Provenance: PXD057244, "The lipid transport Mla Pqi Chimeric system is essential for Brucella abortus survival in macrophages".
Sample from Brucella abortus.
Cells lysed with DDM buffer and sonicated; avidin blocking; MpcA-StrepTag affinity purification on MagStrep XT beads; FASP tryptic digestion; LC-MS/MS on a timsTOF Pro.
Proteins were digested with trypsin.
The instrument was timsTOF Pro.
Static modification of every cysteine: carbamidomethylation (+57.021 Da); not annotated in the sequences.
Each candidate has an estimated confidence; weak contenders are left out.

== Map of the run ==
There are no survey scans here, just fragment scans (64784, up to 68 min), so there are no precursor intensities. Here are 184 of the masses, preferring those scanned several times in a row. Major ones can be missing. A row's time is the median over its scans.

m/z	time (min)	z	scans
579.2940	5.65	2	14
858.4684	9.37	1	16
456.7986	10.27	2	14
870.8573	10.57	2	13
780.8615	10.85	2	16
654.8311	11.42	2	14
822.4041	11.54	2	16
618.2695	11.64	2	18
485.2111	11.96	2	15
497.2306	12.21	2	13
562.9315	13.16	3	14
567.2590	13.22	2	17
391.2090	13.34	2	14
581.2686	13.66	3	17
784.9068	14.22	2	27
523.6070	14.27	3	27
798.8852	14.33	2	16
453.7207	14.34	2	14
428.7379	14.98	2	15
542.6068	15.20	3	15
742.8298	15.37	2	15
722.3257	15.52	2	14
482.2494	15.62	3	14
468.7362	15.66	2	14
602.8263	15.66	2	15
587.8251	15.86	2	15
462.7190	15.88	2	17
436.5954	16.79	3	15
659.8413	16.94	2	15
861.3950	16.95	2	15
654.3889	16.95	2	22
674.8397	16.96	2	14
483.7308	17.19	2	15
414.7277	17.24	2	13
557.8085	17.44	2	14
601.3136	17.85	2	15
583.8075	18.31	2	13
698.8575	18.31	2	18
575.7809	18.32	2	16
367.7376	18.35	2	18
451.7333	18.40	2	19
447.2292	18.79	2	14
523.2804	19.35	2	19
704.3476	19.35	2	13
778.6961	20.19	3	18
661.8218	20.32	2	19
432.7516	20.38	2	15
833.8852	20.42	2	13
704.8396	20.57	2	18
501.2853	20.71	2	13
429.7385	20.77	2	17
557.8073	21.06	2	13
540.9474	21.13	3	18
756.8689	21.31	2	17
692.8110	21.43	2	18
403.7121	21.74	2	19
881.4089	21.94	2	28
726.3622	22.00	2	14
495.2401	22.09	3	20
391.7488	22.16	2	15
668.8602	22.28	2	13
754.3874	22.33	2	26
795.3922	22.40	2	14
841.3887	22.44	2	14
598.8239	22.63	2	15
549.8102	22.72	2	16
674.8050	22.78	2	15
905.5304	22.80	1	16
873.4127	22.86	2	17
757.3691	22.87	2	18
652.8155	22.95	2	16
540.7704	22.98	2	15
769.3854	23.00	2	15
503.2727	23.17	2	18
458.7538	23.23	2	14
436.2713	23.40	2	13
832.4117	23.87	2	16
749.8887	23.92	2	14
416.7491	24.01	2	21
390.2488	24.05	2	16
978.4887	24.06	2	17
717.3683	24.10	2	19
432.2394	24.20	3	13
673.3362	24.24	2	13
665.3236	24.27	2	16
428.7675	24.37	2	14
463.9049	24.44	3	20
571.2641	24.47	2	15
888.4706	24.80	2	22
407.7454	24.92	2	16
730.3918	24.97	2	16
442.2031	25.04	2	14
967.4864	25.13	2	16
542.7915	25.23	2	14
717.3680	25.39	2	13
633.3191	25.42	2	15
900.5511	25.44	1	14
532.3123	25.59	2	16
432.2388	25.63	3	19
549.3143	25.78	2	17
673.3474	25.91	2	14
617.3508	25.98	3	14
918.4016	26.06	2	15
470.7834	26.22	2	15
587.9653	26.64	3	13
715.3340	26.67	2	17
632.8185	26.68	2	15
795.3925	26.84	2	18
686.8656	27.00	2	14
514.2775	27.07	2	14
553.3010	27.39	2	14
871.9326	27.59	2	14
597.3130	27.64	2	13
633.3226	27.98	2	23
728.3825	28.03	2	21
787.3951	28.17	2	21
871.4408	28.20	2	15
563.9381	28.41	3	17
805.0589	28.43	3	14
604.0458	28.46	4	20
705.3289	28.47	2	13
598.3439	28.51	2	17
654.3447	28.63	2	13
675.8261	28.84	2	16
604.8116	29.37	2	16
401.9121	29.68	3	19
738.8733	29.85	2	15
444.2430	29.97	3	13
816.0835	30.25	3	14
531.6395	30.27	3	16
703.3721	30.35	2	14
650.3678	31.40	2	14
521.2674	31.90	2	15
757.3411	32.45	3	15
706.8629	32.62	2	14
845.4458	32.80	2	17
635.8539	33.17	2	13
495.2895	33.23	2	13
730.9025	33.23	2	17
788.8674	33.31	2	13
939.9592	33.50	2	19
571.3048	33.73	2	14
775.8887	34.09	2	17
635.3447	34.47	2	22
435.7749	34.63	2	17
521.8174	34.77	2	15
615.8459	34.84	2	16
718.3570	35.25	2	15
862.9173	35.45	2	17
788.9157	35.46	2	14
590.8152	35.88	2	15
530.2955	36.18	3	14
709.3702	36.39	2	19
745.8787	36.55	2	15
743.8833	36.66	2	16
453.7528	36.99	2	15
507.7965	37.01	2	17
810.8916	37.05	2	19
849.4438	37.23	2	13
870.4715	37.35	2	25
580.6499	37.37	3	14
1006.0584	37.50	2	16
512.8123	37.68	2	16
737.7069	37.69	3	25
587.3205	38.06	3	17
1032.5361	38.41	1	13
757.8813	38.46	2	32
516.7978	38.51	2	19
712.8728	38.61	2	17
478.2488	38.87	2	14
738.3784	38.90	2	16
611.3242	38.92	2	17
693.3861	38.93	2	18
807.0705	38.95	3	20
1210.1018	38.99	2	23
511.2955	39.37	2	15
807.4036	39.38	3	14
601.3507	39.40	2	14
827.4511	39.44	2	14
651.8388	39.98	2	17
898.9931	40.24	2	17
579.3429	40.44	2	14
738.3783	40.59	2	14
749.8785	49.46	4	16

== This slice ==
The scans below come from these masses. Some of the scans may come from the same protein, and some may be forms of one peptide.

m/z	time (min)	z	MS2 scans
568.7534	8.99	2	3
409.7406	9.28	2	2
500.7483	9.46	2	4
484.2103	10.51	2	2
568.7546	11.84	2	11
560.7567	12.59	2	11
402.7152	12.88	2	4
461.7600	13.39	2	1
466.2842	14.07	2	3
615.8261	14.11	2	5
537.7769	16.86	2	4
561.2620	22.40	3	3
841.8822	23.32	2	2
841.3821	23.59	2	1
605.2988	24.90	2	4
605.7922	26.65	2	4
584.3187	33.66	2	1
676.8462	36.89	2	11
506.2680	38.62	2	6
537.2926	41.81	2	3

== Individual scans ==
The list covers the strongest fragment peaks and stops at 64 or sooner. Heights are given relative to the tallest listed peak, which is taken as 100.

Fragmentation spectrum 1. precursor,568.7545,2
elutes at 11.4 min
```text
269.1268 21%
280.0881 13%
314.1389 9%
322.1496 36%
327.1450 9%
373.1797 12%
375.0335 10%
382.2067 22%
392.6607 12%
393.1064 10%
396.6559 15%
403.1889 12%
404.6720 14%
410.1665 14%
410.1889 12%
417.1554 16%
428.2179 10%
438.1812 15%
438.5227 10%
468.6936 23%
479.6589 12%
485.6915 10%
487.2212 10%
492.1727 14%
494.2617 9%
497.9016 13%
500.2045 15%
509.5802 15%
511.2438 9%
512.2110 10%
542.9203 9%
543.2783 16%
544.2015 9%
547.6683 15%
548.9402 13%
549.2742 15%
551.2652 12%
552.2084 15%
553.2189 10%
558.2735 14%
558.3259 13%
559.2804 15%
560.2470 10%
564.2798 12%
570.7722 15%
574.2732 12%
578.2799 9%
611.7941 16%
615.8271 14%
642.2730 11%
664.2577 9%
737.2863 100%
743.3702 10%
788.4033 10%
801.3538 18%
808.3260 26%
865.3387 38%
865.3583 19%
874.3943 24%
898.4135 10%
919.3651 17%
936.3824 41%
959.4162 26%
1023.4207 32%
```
Peaks accounted for: 322.15 = y2 +M[+15.9949]R; 552.21 = y4 +DD; 737.29 = y6 +GQ; 808.33 = y7 +A; 404.67 = y7 2+; 865.34 = y8 +G; 936.38 = y9 +A; 468.69 = y9 2+; 1023.42 = y10 +S; 512.21 = y10 2+; 373.18 = y3-CH4SO; 919.37 = y9-NH3; 959.42 = y10-CH4SO; 382.21 = b5-H2O; 560.25 = parent-NH3 2+
Peptide call: ISAGAGQDDM[+15.9949]R (prob. 99%)

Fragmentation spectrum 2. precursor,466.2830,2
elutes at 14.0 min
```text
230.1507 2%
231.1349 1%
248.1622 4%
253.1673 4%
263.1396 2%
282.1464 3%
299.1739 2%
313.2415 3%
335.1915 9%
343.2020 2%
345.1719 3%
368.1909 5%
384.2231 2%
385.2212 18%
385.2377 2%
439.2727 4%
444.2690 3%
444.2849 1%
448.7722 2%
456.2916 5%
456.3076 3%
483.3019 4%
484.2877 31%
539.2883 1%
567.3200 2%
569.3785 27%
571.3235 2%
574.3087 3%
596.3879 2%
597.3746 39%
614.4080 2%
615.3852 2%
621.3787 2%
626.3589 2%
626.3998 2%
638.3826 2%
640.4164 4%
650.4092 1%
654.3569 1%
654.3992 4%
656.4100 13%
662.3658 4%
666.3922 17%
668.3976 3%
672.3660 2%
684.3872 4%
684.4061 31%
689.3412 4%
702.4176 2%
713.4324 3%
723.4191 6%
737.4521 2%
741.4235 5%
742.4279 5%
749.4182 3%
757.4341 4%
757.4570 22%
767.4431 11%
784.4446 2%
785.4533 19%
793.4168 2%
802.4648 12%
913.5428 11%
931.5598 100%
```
Peaks accounted for: 248.16 = y2 +TK; 335.19 = y3 +S; 662.37 = y6 +DVI; 385.22 = b3 +LRD; 484.29 = b4 +V; 597.37 = b5 +I; 684.41 = b6 +S; 785.45 = b7 +T; 230.15 = y2-H2O; 231.13 = y2-NH3; 253.17 = b2-NH3; 368.19 = b3-NH3; 666.39 = b6-H2O; 767.44 = b7-H2O; 384.22 = b7-H2O 2+; 456.29 = a4; 569.38 = a5; 656.41 = a6; 757.46 = a7; 931.56 = parent
Peptide call: LRDVISTK (prob. 99%)

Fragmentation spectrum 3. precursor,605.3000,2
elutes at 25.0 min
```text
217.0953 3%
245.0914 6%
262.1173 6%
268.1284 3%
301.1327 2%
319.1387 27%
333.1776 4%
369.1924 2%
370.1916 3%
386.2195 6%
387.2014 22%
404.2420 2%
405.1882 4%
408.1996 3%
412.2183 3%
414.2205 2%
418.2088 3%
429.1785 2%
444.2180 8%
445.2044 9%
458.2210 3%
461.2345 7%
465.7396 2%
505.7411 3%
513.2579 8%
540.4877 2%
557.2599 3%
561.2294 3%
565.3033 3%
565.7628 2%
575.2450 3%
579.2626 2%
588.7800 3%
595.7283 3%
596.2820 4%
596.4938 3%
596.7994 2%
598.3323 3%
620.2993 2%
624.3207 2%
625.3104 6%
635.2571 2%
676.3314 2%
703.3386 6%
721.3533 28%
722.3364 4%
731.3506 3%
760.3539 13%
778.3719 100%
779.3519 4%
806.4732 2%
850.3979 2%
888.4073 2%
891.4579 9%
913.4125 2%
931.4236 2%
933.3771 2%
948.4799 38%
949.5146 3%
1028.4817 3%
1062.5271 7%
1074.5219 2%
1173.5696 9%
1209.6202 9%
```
Peaks accounted for: 333.18 = y3 +DAK; 461.23 = y4 +Q; 721.35 = y6 +PY; 778.37 = y7 +G; 891.46 = y8 +I; 948.48 = y9 +G; 1062.53 = y10 +N; 262.12 = b2 +FN; 319.14 = b3 +G; 703.34 = y6-H2O; 760.35 = y7-H2O; 465.74 = y9-H2O 2+; 245.09 = b2-NH3; 301.13 = b3-H2O; 414.22 = b4-H2O; 731.35 = b7-H2O; 575.25 = internal PYQDA
Peptide call: FNGIGPYQDAK (prob. 99%)

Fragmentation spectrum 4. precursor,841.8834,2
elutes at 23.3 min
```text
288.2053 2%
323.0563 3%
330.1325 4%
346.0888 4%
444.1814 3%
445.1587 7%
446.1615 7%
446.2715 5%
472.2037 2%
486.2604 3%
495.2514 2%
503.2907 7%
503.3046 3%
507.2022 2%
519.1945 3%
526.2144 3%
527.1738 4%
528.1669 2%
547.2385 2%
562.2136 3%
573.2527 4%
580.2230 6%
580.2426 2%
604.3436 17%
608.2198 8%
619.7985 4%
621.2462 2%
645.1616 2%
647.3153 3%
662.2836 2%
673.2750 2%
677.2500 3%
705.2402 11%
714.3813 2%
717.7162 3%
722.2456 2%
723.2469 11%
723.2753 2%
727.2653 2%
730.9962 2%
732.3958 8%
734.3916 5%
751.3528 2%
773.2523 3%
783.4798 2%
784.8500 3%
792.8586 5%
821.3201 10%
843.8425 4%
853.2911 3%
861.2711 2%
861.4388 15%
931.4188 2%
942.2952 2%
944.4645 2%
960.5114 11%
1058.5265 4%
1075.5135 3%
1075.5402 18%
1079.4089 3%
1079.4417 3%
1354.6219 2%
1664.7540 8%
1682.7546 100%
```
Peaks accounted for: 288.21 = y2 +IR; 446.27 = y4 +GT; 503.29 = y5 +G; 604.34 = y6 +T; 732.40 = y7 +Q; 861.44 = y8 +E; 960.51 = y9 +V; 1075.54 = y10 +D; 619.80 = y11 2+ +Y; 330.13 = b3 +VN[+0.9840]D; 445.16 = b4 +D; 608.22 = b5 +Y; 723.25 = b6 +D; 1079.41 = b9 +VEQ; 486.26 = y5-NH3; 714.38 = y7-H2O; 1058.53 = y10-NH3; 705.24 = b6-H2O; 580.22 = a5; 1682.75 = parent; 346.09 = internal N[+0.9840]DD; 472.20 = internal DVEQ
Peptide call: VN[+0.9840]DDYDVEQTGGTIR (prob. 95%)

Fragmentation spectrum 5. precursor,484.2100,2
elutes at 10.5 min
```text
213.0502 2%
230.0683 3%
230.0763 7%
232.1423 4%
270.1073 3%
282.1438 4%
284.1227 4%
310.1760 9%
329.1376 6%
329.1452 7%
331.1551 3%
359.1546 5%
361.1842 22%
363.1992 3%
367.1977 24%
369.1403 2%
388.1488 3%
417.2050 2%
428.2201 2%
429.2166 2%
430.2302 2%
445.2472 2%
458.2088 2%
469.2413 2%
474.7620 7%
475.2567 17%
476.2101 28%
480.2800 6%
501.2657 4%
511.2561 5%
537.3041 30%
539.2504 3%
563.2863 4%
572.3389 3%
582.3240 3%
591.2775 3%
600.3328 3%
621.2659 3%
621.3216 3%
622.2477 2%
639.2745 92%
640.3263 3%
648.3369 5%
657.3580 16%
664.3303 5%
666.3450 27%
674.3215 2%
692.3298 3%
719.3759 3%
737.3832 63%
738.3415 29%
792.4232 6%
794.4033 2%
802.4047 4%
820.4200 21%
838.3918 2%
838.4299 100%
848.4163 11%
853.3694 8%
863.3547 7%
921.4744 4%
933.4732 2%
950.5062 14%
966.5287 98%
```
Peaks accounted for: 232.14 = y2 +GR; 361.18 = y3 +E; 476.21 = y4 +D; 639.27 = y5 +Y; 738.34 = y6 +V; 853.37 = y7 +D; 230.08 = b2 +ND; 329.15 = b3 +V; 621.27 = y5-H2O; 622.25 = y5-NH3; 213.05 = b2-NH3
Peptide call: NDVYDEGR (prob. 99%)
Likely co-fragmented peptide: KTAEGLGYK, 2+, precursor 483.77. Ions: 310.18 = y2; 367.20 = y3; 430.23 = b4; 480.28 = y4; 537.30 = y5; 600.33 = b6; 657.36 = b7; 666.35 = y6; 737.38 = y7; 820.42 = b8; 838.43 = y8

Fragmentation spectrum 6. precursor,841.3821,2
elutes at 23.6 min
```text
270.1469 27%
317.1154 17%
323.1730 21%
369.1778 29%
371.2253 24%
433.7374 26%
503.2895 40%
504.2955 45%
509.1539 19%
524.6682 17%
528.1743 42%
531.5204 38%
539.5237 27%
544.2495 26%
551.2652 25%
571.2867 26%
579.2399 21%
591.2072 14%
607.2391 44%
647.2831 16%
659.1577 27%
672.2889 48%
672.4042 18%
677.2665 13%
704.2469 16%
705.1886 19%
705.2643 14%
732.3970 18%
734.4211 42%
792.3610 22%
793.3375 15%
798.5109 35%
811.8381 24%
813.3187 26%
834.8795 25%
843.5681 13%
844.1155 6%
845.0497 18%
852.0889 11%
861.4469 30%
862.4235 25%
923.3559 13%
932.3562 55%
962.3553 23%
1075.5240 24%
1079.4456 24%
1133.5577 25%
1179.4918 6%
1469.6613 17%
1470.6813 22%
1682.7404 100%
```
Compared with scan 4, this peptide measures about 1.00 Da lighter. Recurring here: that scan's y5, y7, y8 and y10.
Peaks accounted for: 503.29 = y5; 732.40 = y7 +QT; 861.45 = y8 +E; 1075.52 = y10 +DV; 607.24 = b5; 1179.49 = b10; 704.25 = b6-H2O; 932.36 = b8-H2O; 579.24 = a5
Peptide call: VNDDYDVEQTGGTIR (prob. 90%)

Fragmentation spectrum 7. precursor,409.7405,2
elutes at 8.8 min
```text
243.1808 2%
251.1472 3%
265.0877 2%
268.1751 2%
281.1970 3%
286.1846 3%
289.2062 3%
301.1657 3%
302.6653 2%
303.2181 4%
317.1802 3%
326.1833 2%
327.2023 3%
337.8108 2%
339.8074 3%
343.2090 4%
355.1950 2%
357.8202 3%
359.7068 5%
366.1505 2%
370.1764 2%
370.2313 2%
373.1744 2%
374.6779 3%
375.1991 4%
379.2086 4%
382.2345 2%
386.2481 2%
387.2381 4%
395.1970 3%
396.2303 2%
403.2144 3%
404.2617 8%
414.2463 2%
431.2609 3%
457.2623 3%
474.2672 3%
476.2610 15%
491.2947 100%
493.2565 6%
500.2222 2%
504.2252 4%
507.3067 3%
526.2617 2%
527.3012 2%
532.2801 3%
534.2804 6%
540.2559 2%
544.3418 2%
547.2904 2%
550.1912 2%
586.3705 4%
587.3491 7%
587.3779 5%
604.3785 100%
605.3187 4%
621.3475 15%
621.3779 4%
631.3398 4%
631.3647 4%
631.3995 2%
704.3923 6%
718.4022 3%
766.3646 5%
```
Peaks accounted for: 303.22 = y2 +KR; 404.26 = y3 +T; 491.29 = y4 +S; 604.38 = y5 +I; 286.18 = y2-NH3; 386.25 = y3-H2O; 387.24 = y3-NH3; 474.27 = y4-NH3; 586.37 = y5-H2O; 587.35 = y5-NH3; 317.18 = internal STK
Peptide call: DVISTKR (prob. 98%)

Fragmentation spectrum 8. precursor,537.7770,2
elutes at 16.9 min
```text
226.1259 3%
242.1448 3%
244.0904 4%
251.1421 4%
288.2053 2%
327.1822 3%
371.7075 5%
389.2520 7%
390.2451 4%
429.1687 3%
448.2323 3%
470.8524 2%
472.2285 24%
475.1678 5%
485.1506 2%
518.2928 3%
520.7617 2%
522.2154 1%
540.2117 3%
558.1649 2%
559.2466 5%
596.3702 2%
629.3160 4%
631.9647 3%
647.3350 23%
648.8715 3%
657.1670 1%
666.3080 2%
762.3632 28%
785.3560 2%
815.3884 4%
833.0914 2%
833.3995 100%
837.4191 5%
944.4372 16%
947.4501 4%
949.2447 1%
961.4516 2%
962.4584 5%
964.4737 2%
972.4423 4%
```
Peaks accounted for: 288.21 = y2 +LR; 389.25 = y3 +T; 518.29 = y4 +E; 647.34 = y5 +E; 762.36 = y6 +D; 833.40 = y7 +A; 961.45 = y8 +Q; 815.39 = y7-H2O; 944.44 = y8-NH3; 472.23 = y8-H2O 2+; 475.17 = internal DEET
Peptide call: LQADEETLR (prob. 99%)

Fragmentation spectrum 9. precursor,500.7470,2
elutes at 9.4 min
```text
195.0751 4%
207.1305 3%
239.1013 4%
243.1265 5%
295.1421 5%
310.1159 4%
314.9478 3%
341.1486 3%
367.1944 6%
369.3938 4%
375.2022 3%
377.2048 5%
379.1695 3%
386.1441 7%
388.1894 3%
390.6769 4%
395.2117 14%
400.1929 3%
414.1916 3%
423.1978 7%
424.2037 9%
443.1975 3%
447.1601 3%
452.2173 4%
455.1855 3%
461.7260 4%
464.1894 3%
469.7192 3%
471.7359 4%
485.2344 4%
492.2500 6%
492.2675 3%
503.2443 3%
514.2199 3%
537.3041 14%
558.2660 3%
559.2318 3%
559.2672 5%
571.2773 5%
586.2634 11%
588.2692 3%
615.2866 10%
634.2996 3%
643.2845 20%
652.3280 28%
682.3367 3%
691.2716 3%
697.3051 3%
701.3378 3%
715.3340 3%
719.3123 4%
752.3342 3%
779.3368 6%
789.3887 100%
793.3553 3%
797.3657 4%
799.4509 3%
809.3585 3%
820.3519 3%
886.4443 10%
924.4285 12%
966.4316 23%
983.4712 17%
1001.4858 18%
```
Peaks accounted for: 367.19 = y3 +YGK; 537.30 = y5 +GL; 652.33 = y6 +D; 789.39 = y7 +H; 886.44 = y8 +P; 464.19 = b4; 634.30 = b6 +GL; 797.37 = b7 +Y; 195.08 = b2-NH3; 447.16 = b4-NH3; 779.34 = b7-H2O; 390.68 = b7-NH3 2+; 310.12 = internal HDG; 423.20 = internal HDGL
Peptide call: NPHDGLYGK (prob. 99%)

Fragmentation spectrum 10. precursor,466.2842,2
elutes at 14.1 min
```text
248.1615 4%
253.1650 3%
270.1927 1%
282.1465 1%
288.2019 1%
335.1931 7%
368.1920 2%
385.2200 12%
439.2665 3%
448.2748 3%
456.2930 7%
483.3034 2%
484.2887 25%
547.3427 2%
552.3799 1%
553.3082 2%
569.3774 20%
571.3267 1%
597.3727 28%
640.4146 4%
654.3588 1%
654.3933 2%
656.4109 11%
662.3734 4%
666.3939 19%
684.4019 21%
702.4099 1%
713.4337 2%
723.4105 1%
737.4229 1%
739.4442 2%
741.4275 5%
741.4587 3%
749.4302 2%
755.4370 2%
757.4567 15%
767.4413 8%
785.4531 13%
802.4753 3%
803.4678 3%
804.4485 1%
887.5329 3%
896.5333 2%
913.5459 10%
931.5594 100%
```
The same precursor as scan 2 and at about the same time. Recurring here: that scan's b3, b4, b5, b6, b7, y2, y3 and y6.
Peaks accounted for: 248.16 = y2 +TK; 335.19 = y3 +S; 448.27 = y4 +I; 547.34 = y5 +V; 662.37 = y6 +D; 270.19 = b2 +LR; 385.22 = b3 +D; 484.29 = b4 +V; 597.37 = b5 +I; 684.40 = b6 +S; 785.45 = b7 +T; 253.17 = b2-NH3; 368.19 = b3-NH3; 666.39 = b6-H2O; 767.44 = b7-H2O; 456.29 = a4; 569.38 = a5; 656.41 = a6; 757.46 = a7; 931.56 = parent
Peptide call: LRDVISTK (prob. 99%)

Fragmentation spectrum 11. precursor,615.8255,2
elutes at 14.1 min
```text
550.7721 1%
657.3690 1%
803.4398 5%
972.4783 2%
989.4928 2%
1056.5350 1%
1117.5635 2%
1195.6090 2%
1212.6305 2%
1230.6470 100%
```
Relative to scan 8, this peptide measures about 156.10 Da heavier. Shifted by that mass: scan 8's y5 to 803.44 (y6 here), y7 to 989.49 (y8 here), y8 to 1117.56 (y9 here).
Peaks accounted for: 803.44 = y6; 989.49 = y8 +AD; 1117.56 = y9 +Q; 1056.54 = b9; 657.37 = y5-NH3; 972.48 = y8-NH3; 550.77 = y9-NH3 2+; 1230.65 = parent
Peptide call: LQADEETLRR (prob. 90%)

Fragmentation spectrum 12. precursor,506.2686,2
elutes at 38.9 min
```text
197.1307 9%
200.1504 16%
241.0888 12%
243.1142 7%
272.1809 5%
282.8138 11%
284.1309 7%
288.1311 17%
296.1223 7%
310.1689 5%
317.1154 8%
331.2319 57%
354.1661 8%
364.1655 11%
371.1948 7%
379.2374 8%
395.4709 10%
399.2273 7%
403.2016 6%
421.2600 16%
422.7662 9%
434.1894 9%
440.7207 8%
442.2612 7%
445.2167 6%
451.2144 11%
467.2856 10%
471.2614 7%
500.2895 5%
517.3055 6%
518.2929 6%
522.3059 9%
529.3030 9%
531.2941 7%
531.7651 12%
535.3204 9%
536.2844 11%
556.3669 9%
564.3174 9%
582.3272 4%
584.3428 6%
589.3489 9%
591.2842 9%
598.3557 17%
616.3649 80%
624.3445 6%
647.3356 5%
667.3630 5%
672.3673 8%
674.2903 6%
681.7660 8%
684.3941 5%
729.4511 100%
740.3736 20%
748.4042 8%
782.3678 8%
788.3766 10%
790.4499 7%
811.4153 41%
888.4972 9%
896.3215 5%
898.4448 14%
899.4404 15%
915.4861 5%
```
Peaks accounted for: 421.26 = y3 +VFR; 536.28 = y4 +D; 740.37 = y6 +GF; 811.42 = y7 +A; 898.44 = y8 +S; 591.28 = b6; 440.72 = y8-H2O 2+; 899.44 = y8 M+1
Peptide call: LSAGFDVFR (prob. 90%)

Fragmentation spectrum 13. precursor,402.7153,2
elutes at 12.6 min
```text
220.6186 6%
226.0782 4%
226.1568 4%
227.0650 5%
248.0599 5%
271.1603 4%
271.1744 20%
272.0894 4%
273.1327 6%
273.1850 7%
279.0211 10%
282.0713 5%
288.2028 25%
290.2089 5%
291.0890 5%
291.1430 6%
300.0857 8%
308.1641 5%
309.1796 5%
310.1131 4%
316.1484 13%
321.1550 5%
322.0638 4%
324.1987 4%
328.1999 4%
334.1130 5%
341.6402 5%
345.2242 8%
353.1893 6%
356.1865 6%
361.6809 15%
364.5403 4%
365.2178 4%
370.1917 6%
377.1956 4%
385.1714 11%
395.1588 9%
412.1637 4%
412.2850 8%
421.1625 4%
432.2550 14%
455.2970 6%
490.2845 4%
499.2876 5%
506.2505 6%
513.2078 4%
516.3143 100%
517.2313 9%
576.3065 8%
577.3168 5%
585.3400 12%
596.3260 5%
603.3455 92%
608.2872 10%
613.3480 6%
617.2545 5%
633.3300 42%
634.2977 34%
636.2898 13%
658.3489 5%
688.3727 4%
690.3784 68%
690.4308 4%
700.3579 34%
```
Peaks accounted for: 288.20 = y2 +IR; 516.31 = y4 +DI; 603.35 = y5 +S; 690.38 = y6 +S; 271.17 = y2-NH3; 499.29 = y4-NH3; 585.34 = y5-H2O; 272.09 = b3-NH3; 316.15 = internal SDI
Peptide call: NSSDIIR (prob. 99%)

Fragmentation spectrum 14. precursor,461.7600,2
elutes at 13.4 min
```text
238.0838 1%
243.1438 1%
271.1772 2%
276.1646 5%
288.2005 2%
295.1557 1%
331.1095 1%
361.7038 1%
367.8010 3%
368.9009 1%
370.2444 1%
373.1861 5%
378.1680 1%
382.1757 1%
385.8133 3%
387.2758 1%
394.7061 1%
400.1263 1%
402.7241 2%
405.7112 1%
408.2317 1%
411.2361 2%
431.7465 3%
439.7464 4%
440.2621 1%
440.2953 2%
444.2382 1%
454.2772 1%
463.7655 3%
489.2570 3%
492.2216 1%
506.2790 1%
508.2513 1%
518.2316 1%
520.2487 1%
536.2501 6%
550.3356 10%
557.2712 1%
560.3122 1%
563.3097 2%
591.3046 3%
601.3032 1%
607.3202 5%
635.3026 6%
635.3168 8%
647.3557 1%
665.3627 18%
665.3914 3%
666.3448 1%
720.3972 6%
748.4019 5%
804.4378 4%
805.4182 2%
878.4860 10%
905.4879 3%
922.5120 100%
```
Peaks accounted for: 288.20 = y2 +IR; 387.28 = y3 +V; 550.34 = y4 +Y; 665.36 = y5 +D; 411.24 = y6 2+ +R; 373.19 = b3 +TRD; 536.25 = b4 +Y; 635.32 = b5 +V; 748.40 = b6 +I; 271.18 = y2-NH3; 370.24 = y3-NH3; 647.36 = y5-H2O; 804.44 = y6-NH3; 402.72 = y6-NH3 2+; 518.23 = b4-H2O; 508.25 = a4; 607.32 = a5; 922.51 = parent; 378.17 = internal DYV
Peptide call: TRDYVIR (prob. 99%)

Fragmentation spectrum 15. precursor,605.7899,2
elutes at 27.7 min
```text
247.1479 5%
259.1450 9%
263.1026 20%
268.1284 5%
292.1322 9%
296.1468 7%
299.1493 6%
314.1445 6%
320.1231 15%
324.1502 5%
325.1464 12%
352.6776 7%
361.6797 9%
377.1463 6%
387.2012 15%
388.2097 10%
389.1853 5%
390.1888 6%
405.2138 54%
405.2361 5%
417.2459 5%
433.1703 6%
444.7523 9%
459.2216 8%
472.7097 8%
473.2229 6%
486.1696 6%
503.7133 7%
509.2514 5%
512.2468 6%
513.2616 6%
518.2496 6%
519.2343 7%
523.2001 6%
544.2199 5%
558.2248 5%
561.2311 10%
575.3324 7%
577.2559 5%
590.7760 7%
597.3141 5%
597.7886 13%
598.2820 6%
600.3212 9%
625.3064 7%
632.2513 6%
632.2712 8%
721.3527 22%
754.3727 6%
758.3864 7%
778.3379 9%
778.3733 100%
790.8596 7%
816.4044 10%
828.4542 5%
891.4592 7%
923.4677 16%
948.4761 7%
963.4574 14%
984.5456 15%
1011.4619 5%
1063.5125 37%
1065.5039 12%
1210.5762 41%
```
Compared with scan 3, the neutral mass is about 0.98 Da heavier. Recurring here: that scan's y6, y7, y8 and y9. Moved by the same mass: that scan's b2 to 263.10, b3 to 320.12, y10 to 1063.51.
Peaks accounted for: 721.35 = y6; 778.37 = y7 +G; 891.46 = y8 +I; 948.48 = y9 +G; 1063.51 = y10 +N[+0.9840]; 263.10 = b2 +FN[+0.9840]; 320.12 = b3 +G; 292.13 = a3; 1210.58 = parent; 389.19 = internal PYQ
Peptide call: FN[+0.9840]GIGPYQDAK (prob. 99%)

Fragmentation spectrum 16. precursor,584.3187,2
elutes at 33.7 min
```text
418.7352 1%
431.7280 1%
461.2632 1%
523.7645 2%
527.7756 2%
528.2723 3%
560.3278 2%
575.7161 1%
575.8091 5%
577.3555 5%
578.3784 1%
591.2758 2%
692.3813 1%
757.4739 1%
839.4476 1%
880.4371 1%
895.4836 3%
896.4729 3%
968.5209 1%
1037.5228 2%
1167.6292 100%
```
Against scan 12, the neutral mass is about 156.10 Da heavier. Recurring here: that scan's b6. Moved by the same mass: that scan's y3 to 577.36 (y4 here), y4 to 692.38 (y5 here), y6 to 896.47 (y7 here).
Peaks accounted for: 577.36 = y4; 692.38 = y5 +D; 839.45 = y6 +F; 896.47 = y7 +G; 527.78 = y9 2+ +SA; 591.28 = b6; 461.26 = y3-NH3; 560.33 = y4-NH3; 1037.52 = y9-NH3; 1167.63 = parent; 528.27 = y9 2+ M+1
Peptide call: LSAGFDVFRR (prob. 99%)

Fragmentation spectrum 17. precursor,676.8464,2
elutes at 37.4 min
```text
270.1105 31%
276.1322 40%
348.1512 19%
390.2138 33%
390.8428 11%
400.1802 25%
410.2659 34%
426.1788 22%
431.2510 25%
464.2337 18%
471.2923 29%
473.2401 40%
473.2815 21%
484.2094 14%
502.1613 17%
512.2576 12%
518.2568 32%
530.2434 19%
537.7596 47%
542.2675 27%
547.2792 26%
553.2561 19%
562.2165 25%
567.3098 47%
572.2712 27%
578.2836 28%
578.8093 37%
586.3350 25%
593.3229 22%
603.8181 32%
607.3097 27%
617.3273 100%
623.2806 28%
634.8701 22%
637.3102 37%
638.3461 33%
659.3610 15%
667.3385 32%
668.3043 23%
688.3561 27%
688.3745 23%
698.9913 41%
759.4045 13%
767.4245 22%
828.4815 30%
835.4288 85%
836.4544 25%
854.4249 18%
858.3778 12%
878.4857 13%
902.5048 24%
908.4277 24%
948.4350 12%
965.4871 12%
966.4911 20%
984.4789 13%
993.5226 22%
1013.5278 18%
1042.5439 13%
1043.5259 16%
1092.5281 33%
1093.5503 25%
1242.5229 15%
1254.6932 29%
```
Peaks accounted for: 617.33 = y7; 688.36 = y8 +A; 835.43 = y9 +F; 1092.53 = y11 +QE; 518.26 = b4; 537.76 = y11-H2O 2+
Peptide call: FIQEFAGLGGDAK (prob. 90%)

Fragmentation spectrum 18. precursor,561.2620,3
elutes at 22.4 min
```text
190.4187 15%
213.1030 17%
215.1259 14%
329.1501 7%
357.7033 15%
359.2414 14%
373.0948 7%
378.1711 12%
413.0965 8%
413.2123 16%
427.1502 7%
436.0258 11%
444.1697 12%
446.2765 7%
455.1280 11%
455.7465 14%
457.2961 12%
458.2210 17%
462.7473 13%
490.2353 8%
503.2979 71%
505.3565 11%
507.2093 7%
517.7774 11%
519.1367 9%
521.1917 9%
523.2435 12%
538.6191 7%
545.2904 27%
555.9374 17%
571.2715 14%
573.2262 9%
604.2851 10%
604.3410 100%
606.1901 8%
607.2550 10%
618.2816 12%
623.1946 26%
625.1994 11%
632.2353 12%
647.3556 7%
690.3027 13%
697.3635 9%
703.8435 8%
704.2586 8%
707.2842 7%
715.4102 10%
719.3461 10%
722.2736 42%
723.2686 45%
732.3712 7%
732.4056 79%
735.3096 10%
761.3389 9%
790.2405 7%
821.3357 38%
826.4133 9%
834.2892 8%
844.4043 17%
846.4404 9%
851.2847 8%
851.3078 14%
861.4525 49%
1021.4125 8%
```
The same neutral mass as scan 6, at another charge. The peaks in common include scan 6's y5, y7 and y8.
Peaks accounted for: 446.28 = y4; 503.30 = y5 +G; 604.34 = y6 +T; 732.41 = y7 +Q; 861.45 = y8 +E; 329.15 = b3 +VND; 444.17 = b4 +D; 722.27 = b6 +YD; 821.34 = b7 +V; 215.13 = y4-NH3 2+; 357.70 = y7-H2O 2+; 427.15 = b4-NH3; 704.26 = b6-H2O; 378.17 = internal YDV; 507.21 = internal YDVE
Peptide call: VNDDYDVEQTGGTIR (prob. 99%)

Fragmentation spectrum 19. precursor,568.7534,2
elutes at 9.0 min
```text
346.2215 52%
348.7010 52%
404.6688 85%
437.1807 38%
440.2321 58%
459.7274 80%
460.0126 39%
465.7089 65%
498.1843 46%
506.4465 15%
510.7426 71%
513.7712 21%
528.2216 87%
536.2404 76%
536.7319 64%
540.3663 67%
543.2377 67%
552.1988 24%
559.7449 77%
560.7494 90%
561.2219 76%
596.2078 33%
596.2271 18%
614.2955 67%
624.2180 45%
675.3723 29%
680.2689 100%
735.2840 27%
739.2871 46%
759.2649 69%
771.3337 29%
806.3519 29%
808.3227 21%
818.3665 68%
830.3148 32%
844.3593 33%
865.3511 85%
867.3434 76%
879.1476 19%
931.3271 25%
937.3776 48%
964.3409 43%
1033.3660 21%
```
Same precursor as scan 1, but 2 min earlier. Shared peaks include scan 1's y4, y7, y7 2+ and y8.
Peaks accounted for: 437.18 = y3 +DM[+15.9949]R; 552.20 = y4 +D; 680.27 = y5 +Q; 808.32 = y7 +AG; 404.67 = y7 2+; 865.35 = y8 +G; 559.74 = parent-H2O 2+
Peptide call: ISAGAGQDDM[+15.9949]R (prob. 99%)

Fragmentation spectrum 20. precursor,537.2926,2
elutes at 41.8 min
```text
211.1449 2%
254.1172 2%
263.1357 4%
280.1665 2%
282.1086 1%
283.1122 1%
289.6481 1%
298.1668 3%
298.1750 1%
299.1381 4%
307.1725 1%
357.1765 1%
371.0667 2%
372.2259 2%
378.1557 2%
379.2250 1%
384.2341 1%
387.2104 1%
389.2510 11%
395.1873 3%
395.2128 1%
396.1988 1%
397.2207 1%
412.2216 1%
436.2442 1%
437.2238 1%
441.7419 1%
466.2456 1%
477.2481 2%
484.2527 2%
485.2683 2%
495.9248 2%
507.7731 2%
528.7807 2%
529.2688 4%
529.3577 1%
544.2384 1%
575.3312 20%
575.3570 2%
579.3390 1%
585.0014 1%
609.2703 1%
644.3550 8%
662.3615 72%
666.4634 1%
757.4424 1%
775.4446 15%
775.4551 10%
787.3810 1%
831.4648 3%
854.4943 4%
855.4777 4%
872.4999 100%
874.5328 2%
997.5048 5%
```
Peaks accounted for: 389.25 = y3 +LTR; 575.33 = y4 +W; 662.36 = y5 +S; 775.44 = y6 +L; 872.50 = y7 +P; 299.14 = b3 +SNP; 412.22 = b4 +L; 372.23 = y3-NH3; 644.36 = y5-H2O; 757.44 = y6-H2O; 379.23 = y6-H2O 2+; 854.49 = y7-H2O; 855.48 = y7-NH3; 485.27 = y8-NH3 2+; 282.11 = b3-NH3; 395.19 = b4-NH3; 528.78 = parent-NH3 2+; 211.14 = internal PL; 280.17 = internal PLS-H2O; 298.18 = internal PLS; 484.25 = internal PLSW
Peptide call: SNPLSWLTR (prob. 99%)

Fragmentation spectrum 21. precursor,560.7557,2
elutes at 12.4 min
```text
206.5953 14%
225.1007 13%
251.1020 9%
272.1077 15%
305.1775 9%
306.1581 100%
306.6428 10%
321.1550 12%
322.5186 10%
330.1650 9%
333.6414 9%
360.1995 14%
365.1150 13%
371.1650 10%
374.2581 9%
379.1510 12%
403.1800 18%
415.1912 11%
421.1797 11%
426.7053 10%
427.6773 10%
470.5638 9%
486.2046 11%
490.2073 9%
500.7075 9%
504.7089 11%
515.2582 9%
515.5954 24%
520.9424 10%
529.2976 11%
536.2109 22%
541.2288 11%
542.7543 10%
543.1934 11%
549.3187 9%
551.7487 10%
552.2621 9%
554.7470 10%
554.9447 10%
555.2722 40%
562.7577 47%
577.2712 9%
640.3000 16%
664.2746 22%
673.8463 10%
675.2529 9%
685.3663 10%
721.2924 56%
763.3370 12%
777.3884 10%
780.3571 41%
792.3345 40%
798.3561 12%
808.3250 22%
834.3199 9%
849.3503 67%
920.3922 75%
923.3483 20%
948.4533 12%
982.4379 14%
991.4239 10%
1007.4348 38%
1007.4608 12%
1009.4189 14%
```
Compared with scan 19, this peptide measures about 16.00 Da lighter. Shifted by that mass: scan 19's y3 to 421.18, y4 to 536.21, y5 to 664.27, y7 to 792.33, y8 to 849.35.
Peaks accounted for: 306.16 = y2 +MR; 421.18 = y3 +D; 536.21 = y4 +D; 664.27 = y5 +Q; 721.29 = y6 +G; 792.33 = y7 +A; 849.35 = y8 +G; 920.39 = y9 +A; 1007.43 = y10 +S; 403.18 = y3-H2O; 551.75 = parent-H2O 2+
Peptide call: ISAGAGQDDMR (prob. 99%)

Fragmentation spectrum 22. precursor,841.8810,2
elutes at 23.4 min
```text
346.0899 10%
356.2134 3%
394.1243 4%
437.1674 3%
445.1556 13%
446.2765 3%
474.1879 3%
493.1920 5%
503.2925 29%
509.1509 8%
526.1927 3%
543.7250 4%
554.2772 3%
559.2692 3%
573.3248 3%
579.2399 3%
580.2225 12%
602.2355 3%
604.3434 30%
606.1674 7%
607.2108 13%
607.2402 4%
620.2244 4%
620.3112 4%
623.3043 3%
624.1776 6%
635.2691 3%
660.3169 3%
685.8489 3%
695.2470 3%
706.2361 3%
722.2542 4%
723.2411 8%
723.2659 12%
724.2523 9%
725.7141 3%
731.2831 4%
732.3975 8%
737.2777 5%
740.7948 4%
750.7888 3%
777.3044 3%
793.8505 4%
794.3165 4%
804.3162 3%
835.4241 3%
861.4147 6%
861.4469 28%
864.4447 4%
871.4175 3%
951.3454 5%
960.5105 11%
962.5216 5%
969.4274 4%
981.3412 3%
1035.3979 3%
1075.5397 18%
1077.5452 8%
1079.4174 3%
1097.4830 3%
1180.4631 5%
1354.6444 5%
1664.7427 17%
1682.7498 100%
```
Same precursor as scan 4 and at about the same time. Recurring here: that scan's b9, y4, y5, y6, y7, y8, y9 and y10.
Peaks accounted for: 446.28 = y4; 503.29 = y5 +G; 604.34 = y6 +T; 732.40 = y7 +Q; 861.45 = y8 +E; 960.51 = y9 +V; 1075.54 = y10 +D; 445.16 = b4; 723.24 = b6 +YD; 951.35 = b8 +VE; 1079.42 = b9 +Q; 1180.46 = b10 +T; 804.32 = b7-H2O; 695.25 = a6; 1682.75 = parent; 346.09 = internal N[+0.9840]DD; 394.12 = internal DDY; 493.19 = internal DYDV; 509.15 = internal N[+0.9840]DDY
Peptide call: VN[+0.9840]DDYDVEQTGGTIR (prob. 95%)

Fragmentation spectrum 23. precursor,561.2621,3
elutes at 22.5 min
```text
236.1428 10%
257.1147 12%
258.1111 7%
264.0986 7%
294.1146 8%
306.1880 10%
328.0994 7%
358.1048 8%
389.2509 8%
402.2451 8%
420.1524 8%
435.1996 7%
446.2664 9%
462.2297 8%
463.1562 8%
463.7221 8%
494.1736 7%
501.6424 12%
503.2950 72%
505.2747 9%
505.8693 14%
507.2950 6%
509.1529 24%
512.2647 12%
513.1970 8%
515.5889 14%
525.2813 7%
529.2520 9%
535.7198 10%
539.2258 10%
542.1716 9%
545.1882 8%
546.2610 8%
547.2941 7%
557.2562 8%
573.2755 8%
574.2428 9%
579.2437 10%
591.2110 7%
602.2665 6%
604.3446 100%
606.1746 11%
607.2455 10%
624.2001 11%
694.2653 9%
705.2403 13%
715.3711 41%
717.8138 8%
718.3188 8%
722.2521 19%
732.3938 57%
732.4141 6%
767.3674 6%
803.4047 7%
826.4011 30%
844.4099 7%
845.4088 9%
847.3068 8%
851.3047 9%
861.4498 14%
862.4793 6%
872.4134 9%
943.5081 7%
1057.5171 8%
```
The same precursor as scan 18 and at about the same time. Shared peaks include scan 18's y4, y5, y6, y7 and y8.
Peaks accounted for: 389.25 = y3 +TIR; 446.27 = y4 +G; 503.30 = y5 +G; 604.34 = y6 +T; 732.39 = y7 +Q; 861.45 = y8 +E; 607.25 = b5; 722.25 = b6 +D; 715.37 = y7-NH3; 844.41 = y8-NH3; 1057.52 = y10-H2O; 705.24 = b6-NH3; 579.24 = a5; 694.27 = a6; 258.11 = internal EQ; 509.15 = internal DDYD
Peptide call: VNDDYDVEQTGGTIR (prob. 99%)

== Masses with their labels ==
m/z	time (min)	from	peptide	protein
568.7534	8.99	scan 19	ISAGAGQDDM[+15.9949]R	bamA
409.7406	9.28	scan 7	DVISTKR	bamA
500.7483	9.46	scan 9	NPHDGLYGK	bamA
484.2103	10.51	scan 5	NDVYDEGR	bamA
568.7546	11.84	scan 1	ISAGAGQDDM[+15.9949]R	bamA
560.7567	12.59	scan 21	ISAGAGQDDMR	bamA
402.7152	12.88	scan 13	NSSDIIR	bamA
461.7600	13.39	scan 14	TRDYVIR	bamA
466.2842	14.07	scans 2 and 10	LRDVISTK	bamA
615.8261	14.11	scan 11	LQADEETLRR	bamA
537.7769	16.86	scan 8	LQADEETLR	bamA
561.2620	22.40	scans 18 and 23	VNDDYDVEQTGGTIR	bamA
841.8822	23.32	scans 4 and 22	VN[+0.9840]DDYDVEQTGGTIR	bamA
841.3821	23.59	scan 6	VNDDYDVEQTGGTIR	bamA
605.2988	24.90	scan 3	FNGIGPYQDAK	bamA
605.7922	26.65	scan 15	FN[+0.9840]GIGPYQDAK	bamA
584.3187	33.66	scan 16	LSAGFDVFRR	bamA
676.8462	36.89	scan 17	FIQEFAGLGGDAK	bamA
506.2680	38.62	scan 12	LSAGFDVFR	bamA
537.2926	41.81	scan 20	SNPLSWLTR	bamA

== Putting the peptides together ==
- Scans 1, 2, 3, 4, 5, 6, 7, 8, 9, 10, 11, 12, 13, 14, 15, 16, 17, 18, 19, 20, 21, 22 and 23: 15 peptides of Outer membrane protein assembly factor BamA (bamA, Q57CY5). These scans cover residues 205-240, 373-379, 473-483, 499-508, 512-526, 591-612, 659-665 and 669-679 of its 781 residues.